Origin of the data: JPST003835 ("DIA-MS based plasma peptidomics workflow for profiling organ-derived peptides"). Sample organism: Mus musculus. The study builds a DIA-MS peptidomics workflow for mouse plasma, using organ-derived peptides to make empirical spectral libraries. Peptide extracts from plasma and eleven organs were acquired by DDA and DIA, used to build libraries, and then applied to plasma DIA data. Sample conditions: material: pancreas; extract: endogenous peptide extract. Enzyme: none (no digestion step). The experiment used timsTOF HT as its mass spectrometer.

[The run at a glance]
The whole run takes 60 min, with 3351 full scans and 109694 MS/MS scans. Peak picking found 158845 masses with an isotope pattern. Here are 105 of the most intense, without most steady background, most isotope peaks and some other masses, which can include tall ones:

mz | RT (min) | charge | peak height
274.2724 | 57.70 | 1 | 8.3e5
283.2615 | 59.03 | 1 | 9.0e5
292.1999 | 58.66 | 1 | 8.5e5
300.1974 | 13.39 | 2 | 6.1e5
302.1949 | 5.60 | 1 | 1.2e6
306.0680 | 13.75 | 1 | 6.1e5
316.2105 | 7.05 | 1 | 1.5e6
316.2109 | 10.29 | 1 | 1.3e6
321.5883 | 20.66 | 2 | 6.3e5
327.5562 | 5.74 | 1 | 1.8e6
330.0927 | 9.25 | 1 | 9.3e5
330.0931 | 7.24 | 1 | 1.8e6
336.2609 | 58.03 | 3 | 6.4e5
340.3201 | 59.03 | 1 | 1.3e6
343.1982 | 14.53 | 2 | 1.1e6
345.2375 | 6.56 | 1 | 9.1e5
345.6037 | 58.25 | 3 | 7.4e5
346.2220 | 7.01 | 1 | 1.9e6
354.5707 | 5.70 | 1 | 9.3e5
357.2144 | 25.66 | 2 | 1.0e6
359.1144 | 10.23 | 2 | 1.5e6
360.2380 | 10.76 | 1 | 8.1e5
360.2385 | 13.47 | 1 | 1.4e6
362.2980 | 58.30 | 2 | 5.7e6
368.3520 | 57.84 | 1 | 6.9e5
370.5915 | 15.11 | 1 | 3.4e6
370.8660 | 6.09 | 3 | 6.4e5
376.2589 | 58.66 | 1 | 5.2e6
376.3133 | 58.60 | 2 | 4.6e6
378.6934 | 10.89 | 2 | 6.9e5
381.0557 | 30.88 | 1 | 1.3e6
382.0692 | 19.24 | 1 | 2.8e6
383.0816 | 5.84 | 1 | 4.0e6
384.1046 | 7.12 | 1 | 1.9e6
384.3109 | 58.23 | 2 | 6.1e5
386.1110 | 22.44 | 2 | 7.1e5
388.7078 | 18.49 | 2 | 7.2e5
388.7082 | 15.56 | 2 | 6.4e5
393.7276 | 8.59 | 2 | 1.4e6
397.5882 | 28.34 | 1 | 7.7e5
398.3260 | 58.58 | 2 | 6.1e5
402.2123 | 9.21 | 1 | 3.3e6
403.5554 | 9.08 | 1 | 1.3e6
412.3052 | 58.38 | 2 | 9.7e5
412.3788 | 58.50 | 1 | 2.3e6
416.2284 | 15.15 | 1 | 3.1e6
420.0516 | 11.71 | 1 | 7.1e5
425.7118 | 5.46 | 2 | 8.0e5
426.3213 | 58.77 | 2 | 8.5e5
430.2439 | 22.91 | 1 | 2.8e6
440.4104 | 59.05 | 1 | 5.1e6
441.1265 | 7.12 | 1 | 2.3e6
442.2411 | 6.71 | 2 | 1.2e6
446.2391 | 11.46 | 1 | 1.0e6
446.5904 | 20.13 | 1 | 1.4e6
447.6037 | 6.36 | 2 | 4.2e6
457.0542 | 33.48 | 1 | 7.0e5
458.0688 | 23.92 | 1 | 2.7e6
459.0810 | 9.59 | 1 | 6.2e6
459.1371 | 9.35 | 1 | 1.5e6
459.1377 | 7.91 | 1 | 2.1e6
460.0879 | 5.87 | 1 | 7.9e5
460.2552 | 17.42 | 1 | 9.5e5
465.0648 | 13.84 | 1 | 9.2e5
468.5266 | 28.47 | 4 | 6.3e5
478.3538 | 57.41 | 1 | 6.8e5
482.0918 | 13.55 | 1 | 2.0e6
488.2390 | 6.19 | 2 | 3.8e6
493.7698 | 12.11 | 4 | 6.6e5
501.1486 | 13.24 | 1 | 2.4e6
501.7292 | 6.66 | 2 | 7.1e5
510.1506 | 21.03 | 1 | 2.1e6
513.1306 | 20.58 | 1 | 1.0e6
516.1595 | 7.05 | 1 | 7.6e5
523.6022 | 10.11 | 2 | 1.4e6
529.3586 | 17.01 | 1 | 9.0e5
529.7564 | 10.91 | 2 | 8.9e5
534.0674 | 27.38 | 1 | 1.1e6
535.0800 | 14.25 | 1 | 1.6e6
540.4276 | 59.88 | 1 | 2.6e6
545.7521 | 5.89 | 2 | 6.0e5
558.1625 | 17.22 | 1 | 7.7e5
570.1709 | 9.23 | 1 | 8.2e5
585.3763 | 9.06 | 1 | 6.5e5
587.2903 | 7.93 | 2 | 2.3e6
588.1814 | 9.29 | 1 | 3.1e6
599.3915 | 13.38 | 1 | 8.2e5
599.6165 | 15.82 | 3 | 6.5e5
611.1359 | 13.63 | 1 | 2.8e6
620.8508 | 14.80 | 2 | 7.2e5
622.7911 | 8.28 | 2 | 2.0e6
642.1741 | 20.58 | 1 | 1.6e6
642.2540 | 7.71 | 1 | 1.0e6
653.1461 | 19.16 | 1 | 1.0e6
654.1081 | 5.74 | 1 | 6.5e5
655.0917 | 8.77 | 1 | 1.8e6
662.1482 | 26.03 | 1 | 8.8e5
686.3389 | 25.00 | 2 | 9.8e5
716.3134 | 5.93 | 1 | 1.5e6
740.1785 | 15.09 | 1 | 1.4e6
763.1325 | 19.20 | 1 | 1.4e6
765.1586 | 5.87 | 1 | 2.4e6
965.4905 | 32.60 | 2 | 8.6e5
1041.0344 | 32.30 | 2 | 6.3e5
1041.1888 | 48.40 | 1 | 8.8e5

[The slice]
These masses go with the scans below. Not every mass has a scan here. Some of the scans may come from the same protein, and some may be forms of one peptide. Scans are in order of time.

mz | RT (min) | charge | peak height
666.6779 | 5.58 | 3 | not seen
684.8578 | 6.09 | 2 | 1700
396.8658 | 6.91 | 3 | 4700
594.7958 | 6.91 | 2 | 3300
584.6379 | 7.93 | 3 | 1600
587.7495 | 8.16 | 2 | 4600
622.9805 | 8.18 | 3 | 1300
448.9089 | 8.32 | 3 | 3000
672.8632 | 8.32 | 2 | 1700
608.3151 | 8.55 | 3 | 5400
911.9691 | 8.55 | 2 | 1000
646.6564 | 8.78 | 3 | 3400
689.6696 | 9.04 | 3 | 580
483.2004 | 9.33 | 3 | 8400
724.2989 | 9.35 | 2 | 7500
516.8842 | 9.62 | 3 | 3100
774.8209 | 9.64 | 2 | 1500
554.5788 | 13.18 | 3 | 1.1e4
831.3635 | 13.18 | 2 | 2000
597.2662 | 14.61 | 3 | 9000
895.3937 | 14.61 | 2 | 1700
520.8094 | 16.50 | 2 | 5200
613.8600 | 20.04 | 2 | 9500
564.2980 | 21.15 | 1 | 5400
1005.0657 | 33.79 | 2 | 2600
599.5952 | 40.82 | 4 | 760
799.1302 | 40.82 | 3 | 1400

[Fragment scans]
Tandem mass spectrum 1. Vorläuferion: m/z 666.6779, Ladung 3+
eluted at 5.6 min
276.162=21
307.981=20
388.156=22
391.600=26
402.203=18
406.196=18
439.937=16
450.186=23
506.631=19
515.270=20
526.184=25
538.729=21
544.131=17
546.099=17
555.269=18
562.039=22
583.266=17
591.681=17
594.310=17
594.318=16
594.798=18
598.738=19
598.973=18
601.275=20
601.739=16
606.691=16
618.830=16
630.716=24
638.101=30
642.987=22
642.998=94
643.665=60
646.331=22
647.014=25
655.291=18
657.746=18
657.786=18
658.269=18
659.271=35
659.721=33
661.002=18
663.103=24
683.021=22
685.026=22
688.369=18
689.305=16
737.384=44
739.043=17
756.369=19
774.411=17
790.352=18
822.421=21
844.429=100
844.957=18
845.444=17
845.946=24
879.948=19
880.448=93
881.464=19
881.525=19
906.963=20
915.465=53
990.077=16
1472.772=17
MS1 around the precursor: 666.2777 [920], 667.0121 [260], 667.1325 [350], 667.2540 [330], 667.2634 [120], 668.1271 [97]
Top candidate: APAAGSAPAAAEEKKDEKKE
Assignment confidence: very likely
Protein: Large ribosomal subunit protein P2 (Rplp2, P99027)
Marked peaks: 1472.772 = y13, 844.429 = y16^2, 879.948 = y17^2, 915.465 = y18^2, 642.998 = y19^3, 661.002 = parent-17^3

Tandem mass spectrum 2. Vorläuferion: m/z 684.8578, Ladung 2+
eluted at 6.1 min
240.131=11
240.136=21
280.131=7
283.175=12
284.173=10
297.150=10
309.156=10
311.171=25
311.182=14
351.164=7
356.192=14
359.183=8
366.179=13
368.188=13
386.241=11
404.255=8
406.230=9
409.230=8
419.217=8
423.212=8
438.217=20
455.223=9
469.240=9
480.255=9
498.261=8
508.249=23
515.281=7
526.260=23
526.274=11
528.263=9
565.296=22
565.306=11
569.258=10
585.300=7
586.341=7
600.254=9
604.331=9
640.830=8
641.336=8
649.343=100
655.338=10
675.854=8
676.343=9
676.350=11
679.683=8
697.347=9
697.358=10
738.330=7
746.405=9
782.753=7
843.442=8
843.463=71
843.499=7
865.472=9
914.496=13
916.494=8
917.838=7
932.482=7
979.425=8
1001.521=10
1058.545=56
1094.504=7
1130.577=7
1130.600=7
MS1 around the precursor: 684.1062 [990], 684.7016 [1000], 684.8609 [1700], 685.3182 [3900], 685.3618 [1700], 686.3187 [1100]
Top candidate: APAAGSAPAAAEEKK
Assignment confidence: near certain
Protein: Large ribosomal subunit protein P2 (Rplp2, P99027)
Marked peaks: 404.255 = y3, 604.331 = y5, 746.405 = y7, 843.463 = y8, 914.496 = y9, 1001.521 = y10, 1058.545 = y11, 565.296 = y12^2, 649.343 = y14^2, 240.136 = b3, 311.171 = b4, 368.188 = b5, 455.223 = b6, 526.260 = b7, 1094.504 = b13, 386.241 = y3-18, 515.281 = y4-18, 640.830 = y14-17^2, 508.249 = b7-18, 283.175 = a4, 675.854 = parent-18^2, 676.343 = parent-17^2, 569.258 = int(PAAAEE), 641.336 = y14-17^2+i, 676.350 = parent-18^2+i

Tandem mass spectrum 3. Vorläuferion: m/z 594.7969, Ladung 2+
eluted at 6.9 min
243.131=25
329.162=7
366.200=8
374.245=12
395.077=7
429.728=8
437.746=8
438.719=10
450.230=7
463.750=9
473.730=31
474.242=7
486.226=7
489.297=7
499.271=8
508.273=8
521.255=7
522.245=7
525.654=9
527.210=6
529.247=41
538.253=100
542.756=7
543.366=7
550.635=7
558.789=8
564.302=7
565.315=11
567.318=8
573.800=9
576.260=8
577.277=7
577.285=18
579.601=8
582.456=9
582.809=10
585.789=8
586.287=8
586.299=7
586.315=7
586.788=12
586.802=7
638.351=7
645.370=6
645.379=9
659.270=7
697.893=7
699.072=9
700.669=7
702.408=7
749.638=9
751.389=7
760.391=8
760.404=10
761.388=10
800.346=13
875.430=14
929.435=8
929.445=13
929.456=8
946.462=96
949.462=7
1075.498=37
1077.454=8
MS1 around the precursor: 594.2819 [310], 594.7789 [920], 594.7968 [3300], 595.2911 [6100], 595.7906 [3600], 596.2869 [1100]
Top candidate: IEADDDRLNK
Assignment confidence: near certain
Protein: Large ribosomal subunit protein P2 (Rplp2, P99027)
Marked peaks: 374.245 = y3, 645.370 = y5, 760.391 = y6, 875.430 = y7, 946.462 = y8, 473.730 = y8^2, 1075.498 = y9, 538.253 = y9^2, 243.131 = b2, 929.435 = y8-17, 529.247 = y9-18^2, 585.789 = parent-18^2, 586.287 = parent-17^2, 586.788 = parent-17^2+i

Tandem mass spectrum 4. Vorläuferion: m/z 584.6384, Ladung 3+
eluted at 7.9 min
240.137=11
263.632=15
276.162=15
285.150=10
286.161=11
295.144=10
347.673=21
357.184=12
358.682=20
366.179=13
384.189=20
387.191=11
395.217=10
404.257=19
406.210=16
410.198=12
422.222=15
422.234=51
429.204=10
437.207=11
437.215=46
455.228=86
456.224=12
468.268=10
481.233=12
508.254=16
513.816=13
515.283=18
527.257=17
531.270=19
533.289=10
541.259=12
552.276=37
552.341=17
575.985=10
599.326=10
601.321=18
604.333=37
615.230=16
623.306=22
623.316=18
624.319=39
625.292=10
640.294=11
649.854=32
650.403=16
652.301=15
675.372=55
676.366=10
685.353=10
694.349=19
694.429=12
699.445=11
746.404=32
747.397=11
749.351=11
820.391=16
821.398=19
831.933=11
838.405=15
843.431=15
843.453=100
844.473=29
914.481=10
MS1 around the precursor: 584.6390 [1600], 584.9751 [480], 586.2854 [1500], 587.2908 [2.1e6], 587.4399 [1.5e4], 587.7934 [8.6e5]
Relative to scan 2, this peptide measures about 383.19 Da heavier. The peaks in common include scan 2's y3, y5, y7, y8 and y9. Moved by the same mass: scan 2's b3 to 623.316 (b8 here), b4 to 694.349 (b9 here), b6 to 838.405 (b11 here).
Top candidate: APGSAAPAAGSAPAAAEEKK
Assignment confidence: very likely
Protein: Large ribosomal subunit protein P2 (Rplp2, P99027)
Marked peaks: 404.257 = y3, 533.289 = y4, 604.333 = y5, 675.372 = y6, 746.404 = y7, 843.453 = y8, 422.234 = y8^2, 914.481 = y9, 384.189 = b5, 455.228 = b6, 552.276 = b7, 623.316 = b8, 694.349 = b9, 838.405 = b11, 515.283 = y4-18, 831.933 = y19-18^2, 295.144 = b4-18, 366.179 = b5-18, 437.215 = b6-18, 820.391 = b11-18, 240.137 = int(AAP)

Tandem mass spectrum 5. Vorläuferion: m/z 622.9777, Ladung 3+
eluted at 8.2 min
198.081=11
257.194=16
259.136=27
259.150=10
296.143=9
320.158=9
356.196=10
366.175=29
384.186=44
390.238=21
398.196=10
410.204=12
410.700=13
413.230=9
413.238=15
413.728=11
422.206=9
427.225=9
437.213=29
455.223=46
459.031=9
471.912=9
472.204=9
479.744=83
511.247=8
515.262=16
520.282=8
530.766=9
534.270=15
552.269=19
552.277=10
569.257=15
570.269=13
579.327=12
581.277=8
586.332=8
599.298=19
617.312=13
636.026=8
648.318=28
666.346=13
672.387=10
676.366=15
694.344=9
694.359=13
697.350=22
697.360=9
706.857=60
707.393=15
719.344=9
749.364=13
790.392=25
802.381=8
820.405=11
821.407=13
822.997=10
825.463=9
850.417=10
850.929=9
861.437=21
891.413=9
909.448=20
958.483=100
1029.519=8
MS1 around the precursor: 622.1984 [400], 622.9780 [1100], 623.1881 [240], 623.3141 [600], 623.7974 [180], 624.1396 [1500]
Relative to scan 4, the neutral mass is about 115.02 Da heavier. Recurring here: scan 4's b5, b6, b7 and b9. Moved by the same mass, divided by the ion's charge: that scan's y4 to 648.318 (y5 here), y6 to 790.392 (y7 here), y7 to 861.437 (y8 here), y8 to 958.483 (y9 here), y8^2 to 479.744 (y9^2 here).
Top candidate: APGSAAPAAGSAPAAAEEKKD
Assignment confidence: near certain
Protein: Large ribosomal subunit protein P2 (Rplp2, P99027)
Marked peaks: 390.238 = y3, 648.318 = y5, 790.392 = y7, 861.437 = y8, 958.483 = y9, 479.744 = y9^2, 1029.519 = y10, 515.262 = y10^2, 706.857 = y15^2, 821.407 = y18^2, 599.298 = y20^3, 384.186 = b5, 455.223 = b6, 552.277 = b7, 694.359 = b9, 909.448 = b12, 366.175 = b5-18, 437.213 = b6-18, 534.270 = b7-18, 820.405 = b11-18, 569.257 = int(PAAAEE)

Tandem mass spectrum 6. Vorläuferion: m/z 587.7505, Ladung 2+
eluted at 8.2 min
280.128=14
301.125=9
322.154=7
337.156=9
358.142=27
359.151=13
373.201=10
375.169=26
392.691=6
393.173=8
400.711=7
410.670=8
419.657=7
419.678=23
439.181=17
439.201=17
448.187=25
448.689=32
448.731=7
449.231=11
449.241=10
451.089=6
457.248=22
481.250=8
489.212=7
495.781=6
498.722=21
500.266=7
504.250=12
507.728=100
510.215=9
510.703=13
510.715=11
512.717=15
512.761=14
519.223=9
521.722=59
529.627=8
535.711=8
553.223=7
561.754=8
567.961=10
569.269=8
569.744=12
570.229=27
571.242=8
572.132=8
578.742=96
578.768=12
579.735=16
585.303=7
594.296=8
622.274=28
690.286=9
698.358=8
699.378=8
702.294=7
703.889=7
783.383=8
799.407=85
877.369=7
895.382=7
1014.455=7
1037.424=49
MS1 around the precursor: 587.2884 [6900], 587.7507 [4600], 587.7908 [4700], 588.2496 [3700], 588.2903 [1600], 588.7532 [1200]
Top candidate: HPSYHTDGFN
Assignment confidence: near certain
Protein: DnaJ homolog subfamily C member 5 (Dnajc5, P60904)
Marked peaks: 280.128 = y2, 337.156 = y3, 553.223 = y5, 690.286 = y6, 1037.424 = y9, 519.223 = y9^2, 322.154 = b3, 622.274 = b5, 419.678 = b7^2, 895.382 = b8, 448.187 = b8^2, 521.722 = b9^2, 510.215 = y9-18^2, 510.703 = y9-17^2, 410.670 = b7-18^2, 877.369 = b8-18, 439.181 = b8-18^2, 512.717 = b9-18^2, 578.742 = parent-18^2, 489.212 = int(SYHT), 510.715 = y9-18^2+i

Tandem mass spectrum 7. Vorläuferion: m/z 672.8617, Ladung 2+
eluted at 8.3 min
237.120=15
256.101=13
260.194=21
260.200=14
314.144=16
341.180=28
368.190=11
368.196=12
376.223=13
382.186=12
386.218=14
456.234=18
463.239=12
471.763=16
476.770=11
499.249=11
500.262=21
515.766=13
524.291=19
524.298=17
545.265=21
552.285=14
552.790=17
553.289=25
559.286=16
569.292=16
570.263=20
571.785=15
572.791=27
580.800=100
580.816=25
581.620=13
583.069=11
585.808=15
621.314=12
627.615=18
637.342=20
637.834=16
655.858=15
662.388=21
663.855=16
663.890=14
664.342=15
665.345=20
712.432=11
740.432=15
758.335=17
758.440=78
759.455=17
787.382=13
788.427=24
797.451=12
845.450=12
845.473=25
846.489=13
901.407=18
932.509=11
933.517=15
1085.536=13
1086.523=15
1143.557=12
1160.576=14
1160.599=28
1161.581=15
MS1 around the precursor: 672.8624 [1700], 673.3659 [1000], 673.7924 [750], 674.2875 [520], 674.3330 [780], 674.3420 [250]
Top candidate: ALGGNSSPSAKDIK
Assignment confidence: near certain
Protein: Large ribosomal subunit protein P2 (Rplp2, P99027)
Marked peaks: 260.194 = y2, 758.440 = y7, 845.473 = y8, 932.509 = y9, 552.285 = y11^2, 1160.599 = y12, 580.800 = y12^2, 637.342 = y13^2, 1085.536 = b12, 740.432 = y7-18, 1086.523 = y11-17, 1143.557 = y12-17, 571.785 = y12-18^2, 570.263 = b7-17, 663.855 = parent-18^2, 664.342 = parent-17^2, 499.249 = int(PSAKD), 552.790 = y11^2+i

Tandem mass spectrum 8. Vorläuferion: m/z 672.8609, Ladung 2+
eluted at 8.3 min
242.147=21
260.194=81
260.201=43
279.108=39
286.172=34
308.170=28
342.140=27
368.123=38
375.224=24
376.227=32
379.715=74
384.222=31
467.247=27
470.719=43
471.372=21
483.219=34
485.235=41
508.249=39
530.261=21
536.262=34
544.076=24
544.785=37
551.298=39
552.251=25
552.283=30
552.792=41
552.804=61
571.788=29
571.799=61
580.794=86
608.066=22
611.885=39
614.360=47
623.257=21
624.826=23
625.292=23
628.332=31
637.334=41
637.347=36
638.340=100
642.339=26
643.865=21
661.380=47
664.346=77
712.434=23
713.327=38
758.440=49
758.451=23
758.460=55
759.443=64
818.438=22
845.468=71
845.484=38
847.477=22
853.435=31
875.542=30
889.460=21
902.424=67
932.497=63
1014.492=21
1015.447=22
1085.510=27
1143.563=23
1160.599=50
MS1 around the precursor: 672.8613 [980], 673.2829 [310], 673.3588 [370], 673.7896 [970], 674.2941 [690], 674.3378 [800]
The same precursor as scan 7 and at about the same time. The peaks in common include scan 7's y2, y7, y8, y9, y11^2, y12, y12^2 and y13^2.
Top candidate: ALGGNSSPSAKDIK
Assignment confidence: near certain
Protein: Large ribosomal subunit protein P2 (Rplp2, P99027)
Marked peaks: 260.194 = y2, 375.224 = y3, 661.380 = y6, 758.440 = y7, 379.715 = y7^2, 845.468 = y8, 932.497 = y9, 552.283 = y11^2, 1160.599 = y12, 580.794 = y12^2, 637.347 = y13^2, 242.147 = b3, 1085.510 = b12, 1143.563 = y12-17, 571.799 = y12-18^2, 628.332 = y13-18^2, 483.219 = b6-17, 664.346 = parent-17^2, 384.222 = int(PSAK)

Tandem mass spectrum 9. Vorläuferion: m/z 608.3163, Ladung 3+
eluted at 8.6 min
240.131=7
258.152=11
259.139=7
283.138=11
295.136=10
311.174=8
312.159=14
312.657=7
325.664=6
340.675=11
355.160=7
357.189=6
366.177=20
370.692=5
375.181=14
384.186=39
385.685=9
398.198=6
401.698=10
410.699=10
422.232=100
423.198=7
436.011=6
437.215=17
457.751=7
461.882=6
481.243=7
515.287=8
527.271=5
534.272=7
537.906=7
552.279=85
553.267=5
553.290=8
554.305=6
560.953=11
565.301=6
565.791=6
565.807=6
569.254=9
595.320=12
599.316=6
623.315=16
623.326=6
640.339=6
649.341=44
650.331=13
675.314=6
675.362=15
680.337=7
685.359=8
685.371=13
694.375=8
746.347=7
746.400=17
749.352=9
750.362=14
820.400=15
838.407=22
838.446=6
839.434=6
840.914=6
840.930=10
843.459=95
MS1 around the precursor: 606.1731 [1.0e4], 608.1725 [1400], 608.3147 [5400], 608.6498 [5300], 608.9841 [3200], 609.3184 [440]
Relative to scan 4, the neutral mass is about 71.03 Da heavier. The peaks in common include that scan's y6, y7, y8 and y8^2. Moved by the same mass: that scan's b7 to 623.315 (b8 here).
Top candidate: AAPGSAAPAAGSAPAAAEEKK
Assignment confidence: near certain
Protein: Large ribosomal subunit protein P2 (Rplp2, P99027)
Marked peaks: 675.362 = y6, 746.400 = y7, 843.459 = y8, 422.232 = y8^2, 457.751 = y9^2, 565.301 = y12^2, 649.341 = y14^2, 840.930 = y19^2, 560.953 = y19^3, 240.131 = b3, 384.186 = b5, 623.315 = b8, 515.287 = y4-18, 640.339 = y14-18^2, 366.177 = b5-18, 437.215 = b6-18, 595.320 = a8, 311.174 = int(AAPA), 481.243 = int(PGSAAP), 569.254 = int(PAAAEE), 565.807 = y12^2+i

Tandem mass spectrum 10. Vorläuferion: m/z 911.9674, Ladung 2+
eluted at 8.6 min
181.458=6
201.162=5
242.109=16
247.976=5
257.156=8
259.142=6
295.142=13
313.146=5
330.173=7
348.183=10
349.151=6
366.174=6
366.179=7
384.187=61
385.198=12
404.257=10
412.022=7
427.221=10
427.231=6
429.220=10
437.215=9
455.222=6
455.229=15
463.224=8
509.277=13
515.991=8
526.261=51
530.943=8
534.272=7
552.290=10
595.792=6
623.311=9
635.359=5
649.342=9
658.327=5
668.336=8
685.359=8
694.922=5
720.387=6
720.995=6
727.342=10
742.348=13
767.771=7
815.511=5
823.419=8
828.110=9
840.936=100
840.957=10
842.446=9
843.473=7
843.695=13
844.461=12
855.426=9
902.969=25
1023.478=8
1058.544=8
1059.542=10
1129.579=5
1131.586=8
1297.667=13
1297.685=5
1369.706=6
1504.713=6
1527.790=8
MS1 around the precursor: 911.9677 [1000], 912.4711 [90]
The same neutral mass as scan 9, at another charge and at about the same time. Shared peaks include scan 9's b5, b8, y8, y14^2 and y19^2.
Top candidate: AAPGSAAPAAGSAPAAAEEKK
Assignment confidence: very likely
Protein: Large ribosomal subunit protein P2 (Rplp2, P99027)
Marked peaks: 404.257 = y3, 843.473 = y8, 1058.544 = y11, 1129.579 = y12, 1297.667 = y14, 649.342 = y14^2, 720.387 = y16^2, 840.936 = y19^2, 384.187 = b5, 455.222 = b6, 526.261 = b7, 623.311 = b8, 366.179 = b5-18, 437.215 = b6-18, 1059.542 = b14-18, 427.231 = a6, 902.969 = parent-18^2

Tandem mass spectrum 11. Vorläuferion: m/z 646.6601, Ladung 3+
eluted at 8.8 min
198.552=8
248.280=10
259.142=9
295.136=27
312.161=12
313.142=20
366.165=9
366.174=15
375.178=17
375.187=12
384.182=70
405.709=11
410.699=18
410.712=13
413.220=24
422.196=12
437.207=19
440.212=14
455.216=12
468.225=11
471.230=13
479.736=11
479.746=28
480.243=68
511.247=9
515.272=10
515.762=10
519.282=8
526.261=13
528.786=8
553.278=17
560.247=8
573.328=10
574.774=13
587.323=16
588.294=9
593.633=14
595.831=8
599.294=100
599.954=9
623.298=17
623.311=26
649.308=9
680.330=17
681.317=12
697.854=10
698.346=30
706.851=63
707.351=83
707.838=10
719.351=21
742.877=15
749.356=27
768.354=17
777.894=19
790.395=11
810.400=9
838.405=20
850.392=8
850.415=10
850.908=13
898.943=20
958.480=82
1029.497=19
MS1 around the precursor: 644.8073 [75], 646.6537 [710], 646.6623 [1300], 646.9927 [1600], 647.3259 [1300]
Against scan 5, the neutral mass is about 71.05 Da heavier. Recurring here: that scan's y7, y9, y9^2, y10^2, y15^2 and y20^3. Moved by the same mass: scan 5's b6 to 526.261 (b7 here), b7 to 623.311 (b8 here), y5 to 719.351 (y6 here).
Top candidate: AAPGSAAPAAGSAPAAAEEKKD
Assignment confidence: very likely
Protein: Large ribosomal subunit protein P2 (Rplp2, P99027)
Marked peaks: 519.282 = y4, 719.351 = y6, 790.395 = y7, 958.480 = y9, 479.746 = y9^2, 515.272 = y10^2, 706.851 = y15^2, 777.894 = y17^2, 599.294 = y20^3, 384.182 = b5, 455.216 = b6, 526.261 = b7, 623.311 = b8, 471.230 = y9-17^2, 697.854 = y15-18^2, 698.346 = y15-17^2, 366.174 = b5-18, 437.207 = b6-18, 440.212 = int(PAAAE), 707.351 = y15^2+i

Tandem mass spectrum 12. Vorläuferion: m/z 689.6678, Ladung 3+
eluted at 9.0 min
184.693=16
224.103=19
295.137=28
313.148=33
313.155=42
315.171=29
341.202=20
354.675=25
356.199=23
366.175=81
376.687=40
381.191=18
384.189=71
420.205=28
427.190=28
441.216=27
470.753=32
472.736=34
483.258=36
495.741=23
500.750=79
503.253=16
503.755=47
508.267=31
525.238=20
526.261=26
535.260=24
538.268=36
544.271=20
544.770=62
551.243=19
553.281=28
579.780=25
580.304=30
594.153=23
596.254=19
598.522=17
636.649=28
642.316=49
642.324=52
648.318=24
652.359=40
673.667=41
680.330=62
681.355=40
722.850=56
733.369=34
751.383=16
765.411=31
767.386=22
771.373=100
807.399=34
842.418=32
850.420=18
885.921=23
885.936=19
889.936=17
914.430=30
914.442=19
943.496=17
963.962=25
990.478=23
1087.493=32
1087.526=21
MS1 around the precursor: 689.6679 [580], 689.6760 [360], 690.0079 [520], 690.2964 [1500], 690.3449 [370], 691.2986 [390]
Relative to scan 11, this peptide measures about 129.02 Da heavier. Recurring here: that scan's b5 and b7. Shifted by that mass, divided by the ion's charge: scan 11's y4 to 648.318 (y5 here), y9 to 1087.526 (y10 here), y9^2 to 544.271 (y10^2 here), y10^2 to 579.780 (y11^2 here), y15^2 to 771.373 (y16^2 here).
Top candidate: AAPGSAAPAAGSAPAAAEEKKDE
Assignment confidence: very likely
Protein: Large ribosomal subunit protein P2 (Rplp2, P99027)
Marked peaks: 648.318 = y5, 990.478 = y9, 495.741 = y9^2, 1087.526 = y10, 544.271 = y10^2, 579.780 = y11^2, 722.850 = y15^2, 771.373 = y16^2, 842.418 = y18^2, 885.936 = y19^2, 914.442 = y20^2, 642.316 = y21^3, 384.189 = b5, 526.261 = b7, 535.260 = y10-18^2, 366.175 = b5-18

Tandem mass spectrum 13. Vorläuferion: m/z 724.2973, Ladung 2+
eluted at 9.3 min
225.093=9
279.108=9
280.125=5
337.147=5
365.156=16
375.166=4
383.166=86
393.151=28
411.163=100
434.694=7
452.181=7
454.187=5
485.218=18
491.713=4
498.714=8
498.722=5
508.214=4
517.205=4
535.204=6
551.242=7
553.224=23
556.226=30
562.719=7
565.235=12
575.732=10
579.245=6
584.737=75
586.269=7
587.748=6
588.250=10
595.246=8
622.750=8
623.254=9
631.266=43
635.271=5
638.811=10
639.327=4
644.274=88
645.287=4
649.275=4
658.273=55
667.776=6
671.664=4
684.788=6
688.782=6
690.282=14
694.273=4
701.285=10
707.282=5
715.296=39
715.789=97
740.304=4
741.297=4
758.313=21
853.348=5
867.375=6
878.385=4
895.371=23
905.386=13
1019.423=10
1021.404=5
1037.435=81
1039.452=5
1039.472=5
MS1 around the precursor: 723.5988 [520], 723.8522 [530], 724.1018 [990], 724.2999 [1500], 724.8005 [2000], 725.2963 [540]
Compared with scan 6, the neutral mass is about 273.09 Da heavier. Recurring here: scan 6's y2, y3, y5, y6 and y9. Shifted by that mass, divided by the ion's charge: that scan's b3 to 595.246 (b6 here), b5 to 895.371 (b8 here), b7^2 to 556.226 (b10^2 here), b8^2 to 584.737 (b11^2 here), b9^2 to 658.273 (b12^2 here).
Top candidate: ADSHPSYHTDGFN
Assignment confidence: near certain
Protein: DnaJ homolog subfamily C member 5 (Dnajc5, P60904)
Marked peaks: 280.125 = y2, 337.147 = y3, 452.181 = y4, 553.224 = y5, 690.282 = y6, 853.348 = y7, 1037.435 = y9, 587.748 = y10^2, 631.266 = y11^2, 688.782 = y12^2, 411.163 = b4, 508.214 = b5, 595.246 = b6, 758.313 = b7, 895.371 = b8, 498.714 = b9^2, 556.226 = b10^2, 584.737 = b11^2, 658.273 = b12^2, 1019.423 = y9-18, 579.245 = y10-17^2, 622.750 = y11-17^2, 393.151 = b4-18, 740.304 = b7-18, 575.732 = b11-18^2, 649.275 = b12-18^2, 383.166 = a4, 867.375 = a8, 715.296 = parent-18^2, 715.789 = parent-17^2, 485.218 = int(HPSY), 517.205 = int(YHTD), 701.285 = int(PSYHTD), 623.254 = y11-17^2+i

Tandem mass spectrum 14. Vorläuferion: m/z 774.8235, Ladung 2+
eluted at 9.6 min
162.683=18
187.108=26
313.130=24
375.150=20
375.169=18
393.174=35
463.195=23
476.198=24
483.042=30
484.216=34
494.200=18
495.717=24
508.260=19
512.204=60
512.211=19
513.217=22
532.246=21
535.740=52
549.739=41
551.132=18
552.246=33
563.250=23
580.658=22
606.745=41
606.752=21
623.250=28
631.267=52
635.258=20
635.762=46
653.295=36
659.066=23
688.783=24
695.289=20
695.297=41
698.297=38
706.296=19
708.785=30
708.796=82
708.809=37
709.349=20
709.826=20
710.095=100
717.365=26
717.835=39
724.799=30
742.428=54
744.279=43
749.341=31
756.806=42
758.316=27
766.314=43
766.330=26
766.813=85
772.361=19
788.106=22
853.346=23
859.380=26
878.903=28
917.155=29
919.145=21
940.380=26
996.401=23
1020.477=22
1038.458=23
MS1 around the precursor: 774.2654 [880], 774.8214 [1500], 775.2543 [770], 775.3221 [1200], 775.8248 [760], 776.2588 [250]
Relative to scan 13, the neutral mass is about 101.05 Da heavier. Recurring here: scan 13's y7, y11^2 and y12^2. Moved by the same mass, divided by the ion's charge: scan 13's b4 to 512.211 (b5 here), b8 to 996.401 (b9 here), b10^2 to 606.752 (b11^2 here), b11^2 to 635.258 (b12^2 here), b12^2 to 708.796 (b13^2 here).
Top candidate: TADSHPSYHTDGFN
Assignment confidence: near certain
Protein: DnaJ homolog subfamily C member 5 (Dnajc5, P60904)
Marked peaks: 853.346 = y7, 940.380 = y8, 631.267 = y11^2, 688.783 = y12^2, 375.150 = b4, 512.211 = b5, 996.401 = b9, 606.752 = b11^2, 635.258 = b12^2, 708.796 = b13^2, 494.200 = b5-18, 484.216 = a5, 766.314 = parent-17^2

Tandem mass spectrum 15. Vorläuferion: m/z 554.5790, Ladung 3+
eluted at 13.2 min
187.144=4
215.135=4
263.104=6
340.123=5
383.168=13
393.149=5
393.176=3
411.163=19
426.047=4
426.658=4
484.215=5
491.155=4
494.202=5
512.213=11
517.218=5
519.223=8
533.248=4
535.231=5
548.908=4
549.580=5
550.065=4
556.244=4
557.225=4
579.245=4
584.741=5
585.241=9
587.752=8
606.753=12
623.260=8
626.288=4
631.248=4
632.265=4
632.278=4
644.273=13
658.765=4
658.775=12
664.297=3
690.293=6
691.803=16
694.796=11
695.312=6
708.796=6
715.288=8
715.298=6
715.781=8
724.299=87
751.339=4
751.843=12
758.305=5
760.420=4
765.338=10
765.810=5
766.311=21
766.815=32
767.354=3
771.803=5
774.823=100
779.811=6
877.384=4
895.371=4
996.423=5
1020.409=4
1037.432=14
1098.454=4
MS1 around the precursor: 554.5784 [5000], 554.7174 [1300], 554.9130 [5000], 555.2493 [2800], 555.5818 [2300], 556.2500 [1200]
Against scan 13, the neutral mass is about 214.14 Da heavier. Recurring here: that scan's y6, y9 and y10^2. Shifted by that mass, divided by the ion's charge: scan 13's b11^2 to 691.803 (b13^2 here), b12^2 to 765.338 (b14^2 here).
Top candidate: LTADSHPSYHTDGFN
Assignment confidence: near certain
Protein: DnaJ homolog subfamily C member 5 (Dnajc5, P60904)
Marked peaks: 690.293 = y6, 1037.432 = y9, 519.223 = y9^2, 587.752 = y10^2, 724.299 = y13^2, 774.823 = y14^2, 691.803 = b13^2, 765.338 = b14^2, 263.104 = y2-17, 1020.409 = y9-17, 579.245 = y10-17^2, 715.288 = y13-18^2, 715.781 = y13-17^2, 765.810 = y14-18^2, 766.311 = y14-17^2, 187.144 = a2, 548.908 = parent-17^3, 340.123 = int(DSH), 411.163 = int(ADSH), 766.815 = y14-17^2+i

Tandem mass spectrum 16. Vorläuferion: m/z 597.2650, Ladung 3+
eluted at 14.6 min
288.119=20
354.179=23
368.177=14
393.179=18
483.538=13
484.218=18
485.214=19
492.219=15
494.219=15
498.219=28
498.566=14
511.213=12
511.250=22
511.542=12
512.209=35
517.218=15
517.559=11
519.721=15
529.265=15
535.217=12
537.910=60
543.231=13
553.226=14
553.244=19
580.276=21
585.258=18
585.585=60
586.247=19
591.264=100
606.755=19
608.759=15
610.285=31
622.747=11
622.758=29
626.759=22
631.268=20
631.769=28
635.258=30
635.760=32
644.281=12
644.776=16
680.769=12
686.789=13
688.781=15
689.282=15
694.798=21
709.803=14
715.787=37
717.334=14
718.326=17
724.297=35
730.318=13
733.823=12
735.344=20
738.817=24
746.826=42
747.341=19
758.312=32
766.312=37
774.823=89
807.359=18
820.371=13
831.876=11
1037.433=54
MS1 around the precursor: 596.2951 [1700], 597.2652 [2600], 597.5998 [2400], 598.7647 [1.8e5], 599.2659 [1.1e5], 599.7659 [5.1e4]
Relative to scan 15, this peptide measures about 128.06 Da heavier. Recurring here: scan 15's y9, y13^2 and y14^2.
Top candidate: QLTADSHPSYHTDGFN
Assignment confidence: very likely
Protein: DnaJ homolog subfamily C member 5 (Dnajc5, P60904)
Marked peaks: 553.226 = y5, 1037.433 = y9, 631.268 = y11^2, 688.781 = y12^2, 724.297 = y13^2, 774.823 = y14^2, 529.265 = b5, 535.217 = y5-18, 622.747 = y11-17^2, 715.787 = y13-17^2, 766.312 = y14-17^2, 511.250 = b5-18, 735.344 = b7-18, 368.177 = b7-18^2, 610.285 = b11-18^2, 746.826 = b14-18^2, 591.264 = parent-18^3, 288.119 = int(TAD), 485.214 = int(HPSY), 631.769 = y11^2+i, 689.282 = y12^2+i

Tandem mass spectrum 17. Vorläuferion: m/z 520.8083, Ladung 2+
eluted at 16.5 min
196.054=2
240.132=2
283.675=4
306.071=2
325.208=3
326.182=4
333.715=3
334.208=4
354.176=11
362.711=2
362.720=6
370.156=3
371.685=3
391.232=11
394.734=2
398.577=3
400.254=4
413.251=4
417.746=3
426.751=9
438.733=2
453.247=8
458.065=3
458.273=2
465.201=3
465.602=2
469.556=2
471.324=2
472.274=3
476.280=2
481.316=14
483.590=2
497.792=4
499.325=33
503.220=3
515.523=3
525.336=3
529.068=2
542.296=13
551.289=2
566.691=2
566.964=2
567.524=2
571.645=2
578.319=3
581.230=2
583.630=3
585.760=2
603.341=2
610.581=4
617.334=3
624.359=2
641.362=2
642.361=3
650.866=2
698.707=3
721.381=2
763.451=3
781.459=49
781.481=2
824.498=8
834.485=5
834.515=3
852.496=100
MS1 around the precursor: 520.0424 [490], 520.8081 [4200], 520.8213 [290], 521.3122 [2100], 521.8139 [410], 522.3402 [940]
Top candidate: KLASVPAGGAVA
Assignment confidence: near certain
Protein: Large ribosomal subunit protein P2 (Rplp2, P99027)
Marked peaks: 542.296 = y7, 641.362 = y8, 400.254 = b4, 499.325 = b5, 334.208 = b7^2, 362.720 = b8^2, 781.459 = b9, 391.232 = b9^2, 852.496 = b10, 426.751 = b10^2, 476.280 = b11^2, 481.316 = b5-18, 325.208 = b7-18^2, 763.451 = b9-18, 834.485 = b10-18, 417.746 = b10-18^2, 824.498 = a10, 354.176 = int(PAGGA), 453.247 = int(PAGGAV)

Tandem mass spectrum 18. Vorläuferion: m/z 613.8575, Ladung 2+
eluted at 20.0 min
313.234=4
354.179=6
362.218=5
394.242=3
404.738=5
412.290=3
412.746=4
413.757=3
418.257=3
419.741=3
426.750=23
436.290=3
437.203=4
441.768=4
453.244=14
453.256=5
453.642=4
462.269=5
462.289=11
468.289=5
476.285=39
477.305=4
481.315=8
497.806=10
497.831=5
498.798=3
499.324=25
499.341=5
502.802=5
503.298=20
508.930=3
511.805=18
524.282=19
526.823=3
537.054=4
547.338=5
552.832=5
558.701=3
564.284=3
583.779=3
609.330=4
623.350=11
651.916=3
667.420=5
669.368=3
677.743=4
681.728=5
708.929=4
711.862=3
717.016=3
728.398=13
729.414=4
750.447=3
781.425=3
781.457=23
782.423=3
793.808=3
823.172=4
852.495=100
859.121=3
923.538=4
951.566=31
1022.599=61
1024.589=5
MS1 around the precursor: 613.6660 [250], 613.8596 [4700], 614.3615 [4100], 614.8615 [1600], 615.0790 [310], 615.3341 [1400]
Relative to scan 17, this peptide measures about 186.10 Da heavier. The peaks in common include scan 17's b5, b9, b10, b10^2 and b11^2. Moved by the same mass: that scan's y7 to 728.398 (y9 here).
Top candidate: KLASVPAGGAVAVS
Assignment confidence: very likely
Protein: Large ribosomal subunit protein P2 (Rplp2, P99027)
Marked peaks: 728.398 = y9, 499.324 = b5, 667.420 = b7, 781.457 = b9, 852.495 = b10, 426.750 = b10^2, 951.566 = b11, 476.285 = b11^2, 1022.599 = b12, 511.805 = b12^2, 481.315 = b5-18, 502.802 = b12-18^2, 354.179 = int(PAGGA), 453.244 = int(PAGGAV)

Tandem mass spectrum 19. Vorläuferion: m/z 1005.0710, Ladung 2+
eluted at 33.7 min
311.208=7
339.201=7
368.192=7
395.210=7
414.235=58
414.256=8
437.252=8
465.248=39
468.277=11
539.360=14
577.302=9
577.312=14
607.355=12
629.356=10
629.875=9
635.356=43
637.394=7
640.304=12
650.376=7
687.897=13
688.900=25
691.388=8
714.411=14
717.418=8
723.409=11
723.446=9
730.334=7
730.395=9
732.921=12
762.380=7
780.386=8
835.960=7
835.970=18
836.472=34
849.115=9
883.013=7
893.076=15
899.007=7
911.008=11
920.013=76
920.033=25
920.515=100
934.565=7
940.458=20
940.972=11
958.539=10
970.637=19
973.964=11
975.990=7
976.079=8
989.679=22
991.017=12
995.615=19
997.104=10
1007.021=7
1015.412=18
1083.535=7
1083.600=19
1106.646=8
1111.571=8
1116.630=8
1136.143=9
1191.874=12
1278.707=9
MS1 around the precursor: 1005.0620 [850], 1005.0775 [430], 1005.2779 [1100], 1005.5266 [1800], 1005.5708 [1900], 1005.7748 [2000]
Top candidate: AVPAPQAPPPPPKALYPGALG
Assignment confidence: very likely
Protein: Protein PRRC2A (Prrc2a, Q7TSC1)
Marked peaks: 414.235 = y5, 577.302 = y6, 1083.600 = y11, 687.897 = y14^2, 723.409 = y15^2, 835.970 = y17^2, 920.013 = y19^2, 339.201 = b4, 635.356 = b7, 911.008 = b19^2, 958.539 = b20-18^2, 311.208 = a4, 607.355 = a7, 368.192 = int(APQA), 465.248 = int(PAPQA), 836.472 = y17^2+i, 920.515 = y19^2+i

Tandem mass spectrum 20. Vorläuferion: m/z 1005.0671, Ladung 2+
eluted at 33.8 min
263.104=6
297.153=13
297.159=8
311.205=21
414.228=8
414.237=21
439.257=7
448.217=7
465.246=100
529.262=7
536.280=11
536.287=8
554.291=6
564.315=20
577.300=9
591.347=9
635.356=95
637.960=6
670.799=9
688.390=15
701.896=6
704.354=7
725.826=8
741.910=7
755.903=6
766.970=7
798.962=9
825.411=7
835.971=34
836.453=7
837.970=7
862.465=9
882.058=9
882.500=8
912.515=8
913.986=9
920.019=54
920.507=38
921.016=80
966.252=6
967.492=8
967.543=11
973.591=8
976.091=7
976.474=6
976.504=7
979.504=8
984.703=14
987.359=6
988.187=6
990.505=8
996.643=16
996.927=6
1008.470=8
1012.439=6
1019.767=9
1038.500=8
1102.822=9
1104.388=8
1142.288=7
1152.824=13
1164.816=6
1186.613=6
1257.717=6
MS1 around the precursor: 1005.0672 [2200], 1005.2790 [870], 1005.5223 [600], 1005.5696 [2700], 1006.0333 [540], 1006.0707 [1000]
The same precursor as scan 19 and at about the same time. Shared peaks include scan 19's b7, y5, y6, y17^2 and y19^2.
Top candidate: AVPAPQAPPPPPKALYPGALG
Assignment confidence: very likely
Protein: Protein PRRC2A (Prrc2a, Q7TSC1)
Marked peaks: 414.237 = y5, 577.300 = y6, 835.971 = y17^2, 920.019 = y19^2, 564.315 = b6, 635.356 = b7, 967.543 = b20^2, 837.970 = b17-18^2, 297.159 = int(APQ), 465.246 = int(PAPQA)

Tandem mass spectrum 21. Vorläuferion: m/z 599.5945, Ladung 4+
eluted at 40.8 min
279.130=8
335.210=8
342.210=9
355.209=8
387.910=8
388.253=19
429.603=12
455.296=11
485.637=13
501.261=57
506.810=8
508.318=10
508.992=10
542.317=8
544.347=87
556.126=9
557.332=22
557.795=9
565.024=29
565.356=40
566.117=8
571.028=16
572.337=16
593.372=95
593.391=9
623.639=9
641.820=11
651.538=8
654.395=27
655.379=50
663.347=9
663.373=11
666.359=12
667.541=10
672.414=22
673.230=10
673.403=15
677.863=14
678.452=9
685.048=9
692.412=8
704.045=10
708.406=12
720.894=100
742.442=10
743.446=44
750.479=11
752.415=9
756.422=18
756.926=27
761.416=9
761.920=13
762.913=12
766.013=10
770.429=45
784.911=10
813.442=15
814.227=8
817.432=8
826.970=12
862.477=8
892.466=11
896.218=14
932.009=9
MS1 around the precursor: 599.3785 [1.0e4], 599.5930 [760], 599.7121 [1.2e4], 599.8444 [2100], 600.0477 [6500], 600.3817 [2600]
Top candidate: KVISELNGKNIEDVIAQGVGKLA
Assignment confidence: very likely
Protein: Large ribosomal subunit protein P2 (Rplp2, P99027)
Marked peaks: 388.253 = y4, 544.347 = y6, 672.414 = y7, 743.446 = y8, 756.422 = y22^3, 557.332 = b5, 542.317 = b10^2, 663.373 = b12^2, 720.894 = b13^2, 770.429 = b14^2, 826.970 = b15^2, 862.477 = b16^2, 655.379 = y7-17, 761.416 = b14-18^2, 761.920 = b14-17^2

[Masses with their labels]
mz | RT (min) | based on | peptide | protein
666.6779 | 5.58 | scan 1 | APAAGSAPAAAEEKKDEKKE | Rplp2
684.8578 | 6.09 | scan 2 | APAAGSAPAAAEEKK | Rplp2
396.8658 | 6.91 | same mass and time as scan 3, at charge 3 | IEADDDRLNK | Rplp2
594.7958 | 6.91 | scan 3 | IEADDDRLNK | Rplp2
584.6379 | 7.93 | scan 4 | APGSAAPAAGSAPAAAEEKK | Rplp2
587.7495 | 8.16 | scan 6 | HPSYHTDGFN | Dnajc5
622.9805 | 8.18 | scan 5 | APGSAAPAAGSAPAAAEEKKD | Rplp2
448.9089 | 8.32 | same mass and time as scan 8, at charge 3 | ALGGNSSPSAKDIK | Rplp2
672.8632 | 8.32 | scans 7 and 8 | ALGGNSSPSAKDIK | Rplp2
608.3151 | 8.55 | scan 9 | AAPGSAAPAAGSAPAAAEEKK | Rplp2
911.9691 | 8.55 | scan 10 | AAPGSAAPAAGSAPAAAEEKK | Rplp2
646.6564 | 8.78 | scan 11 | AAPGSAAPAAGSAPAAAEEKKD | Rplp2
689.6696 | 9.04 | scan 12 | AAPGSAAPAAGSAPAAAEEKKDE | Rplp2
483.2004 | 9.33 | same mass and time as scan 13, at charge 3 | ADSHPSYHTDGFN | Dnajc5
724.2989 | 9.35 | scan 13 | ADSHPSYHTDGFN | Dnajc5
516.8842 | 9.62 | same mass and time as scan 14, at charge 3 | TADSHPSYHTDGFN | Dnajc5
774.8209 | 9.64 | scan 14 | TADSHPSYHTDGFN | Dnajc5
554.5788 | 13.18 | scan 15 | LTADSHPSYHTDGFN | Dnajc5
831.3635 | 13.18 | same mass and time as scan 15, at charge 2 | LTADSHPSYHTDGFN | Dnajc5
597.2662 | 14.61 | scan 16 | QLTADSHPSYHTDGFN | Dnajc5
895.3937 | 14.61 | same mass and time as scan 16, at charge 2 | QLTADSHPSYHTDGFN | Dnajc5
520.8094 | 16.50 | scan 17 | KLASVPAGGAVA | Rplp2
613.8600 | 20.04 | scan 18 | KLASVPAGGAVAVS | Rplp2
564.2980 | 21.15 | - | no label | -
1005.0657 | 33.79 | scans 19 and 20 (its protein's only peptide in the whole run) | AVPAPQAPPPPPKALYPGALG | Prrc2a (rests on one peptide)
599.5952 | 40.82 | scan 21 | KVISELNGKNIEDVIAQGVGKLA | Rplp2
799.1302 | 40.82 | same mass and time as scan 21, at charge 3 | KVISELNGKNIEDVIAQGVGKLA | Rplp2

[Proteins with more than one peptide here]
- Scans 1, 2, 3, 4, 5, 7, 8, 9, 10, 11, 12, 17, 18 and 21: 12 peptides of Large ribosomal subunit protein P2 (Rplp2, P99027). These scans cover residues 11-24 and 32-100 of its 115 residues.
- Scans 6, 13, 14, 15 and 16: 5 peptides of DnaJ homolog subfamily C member 5 (Dnajc5, P60904). These scans cover residues 183-198 of its 198 residues.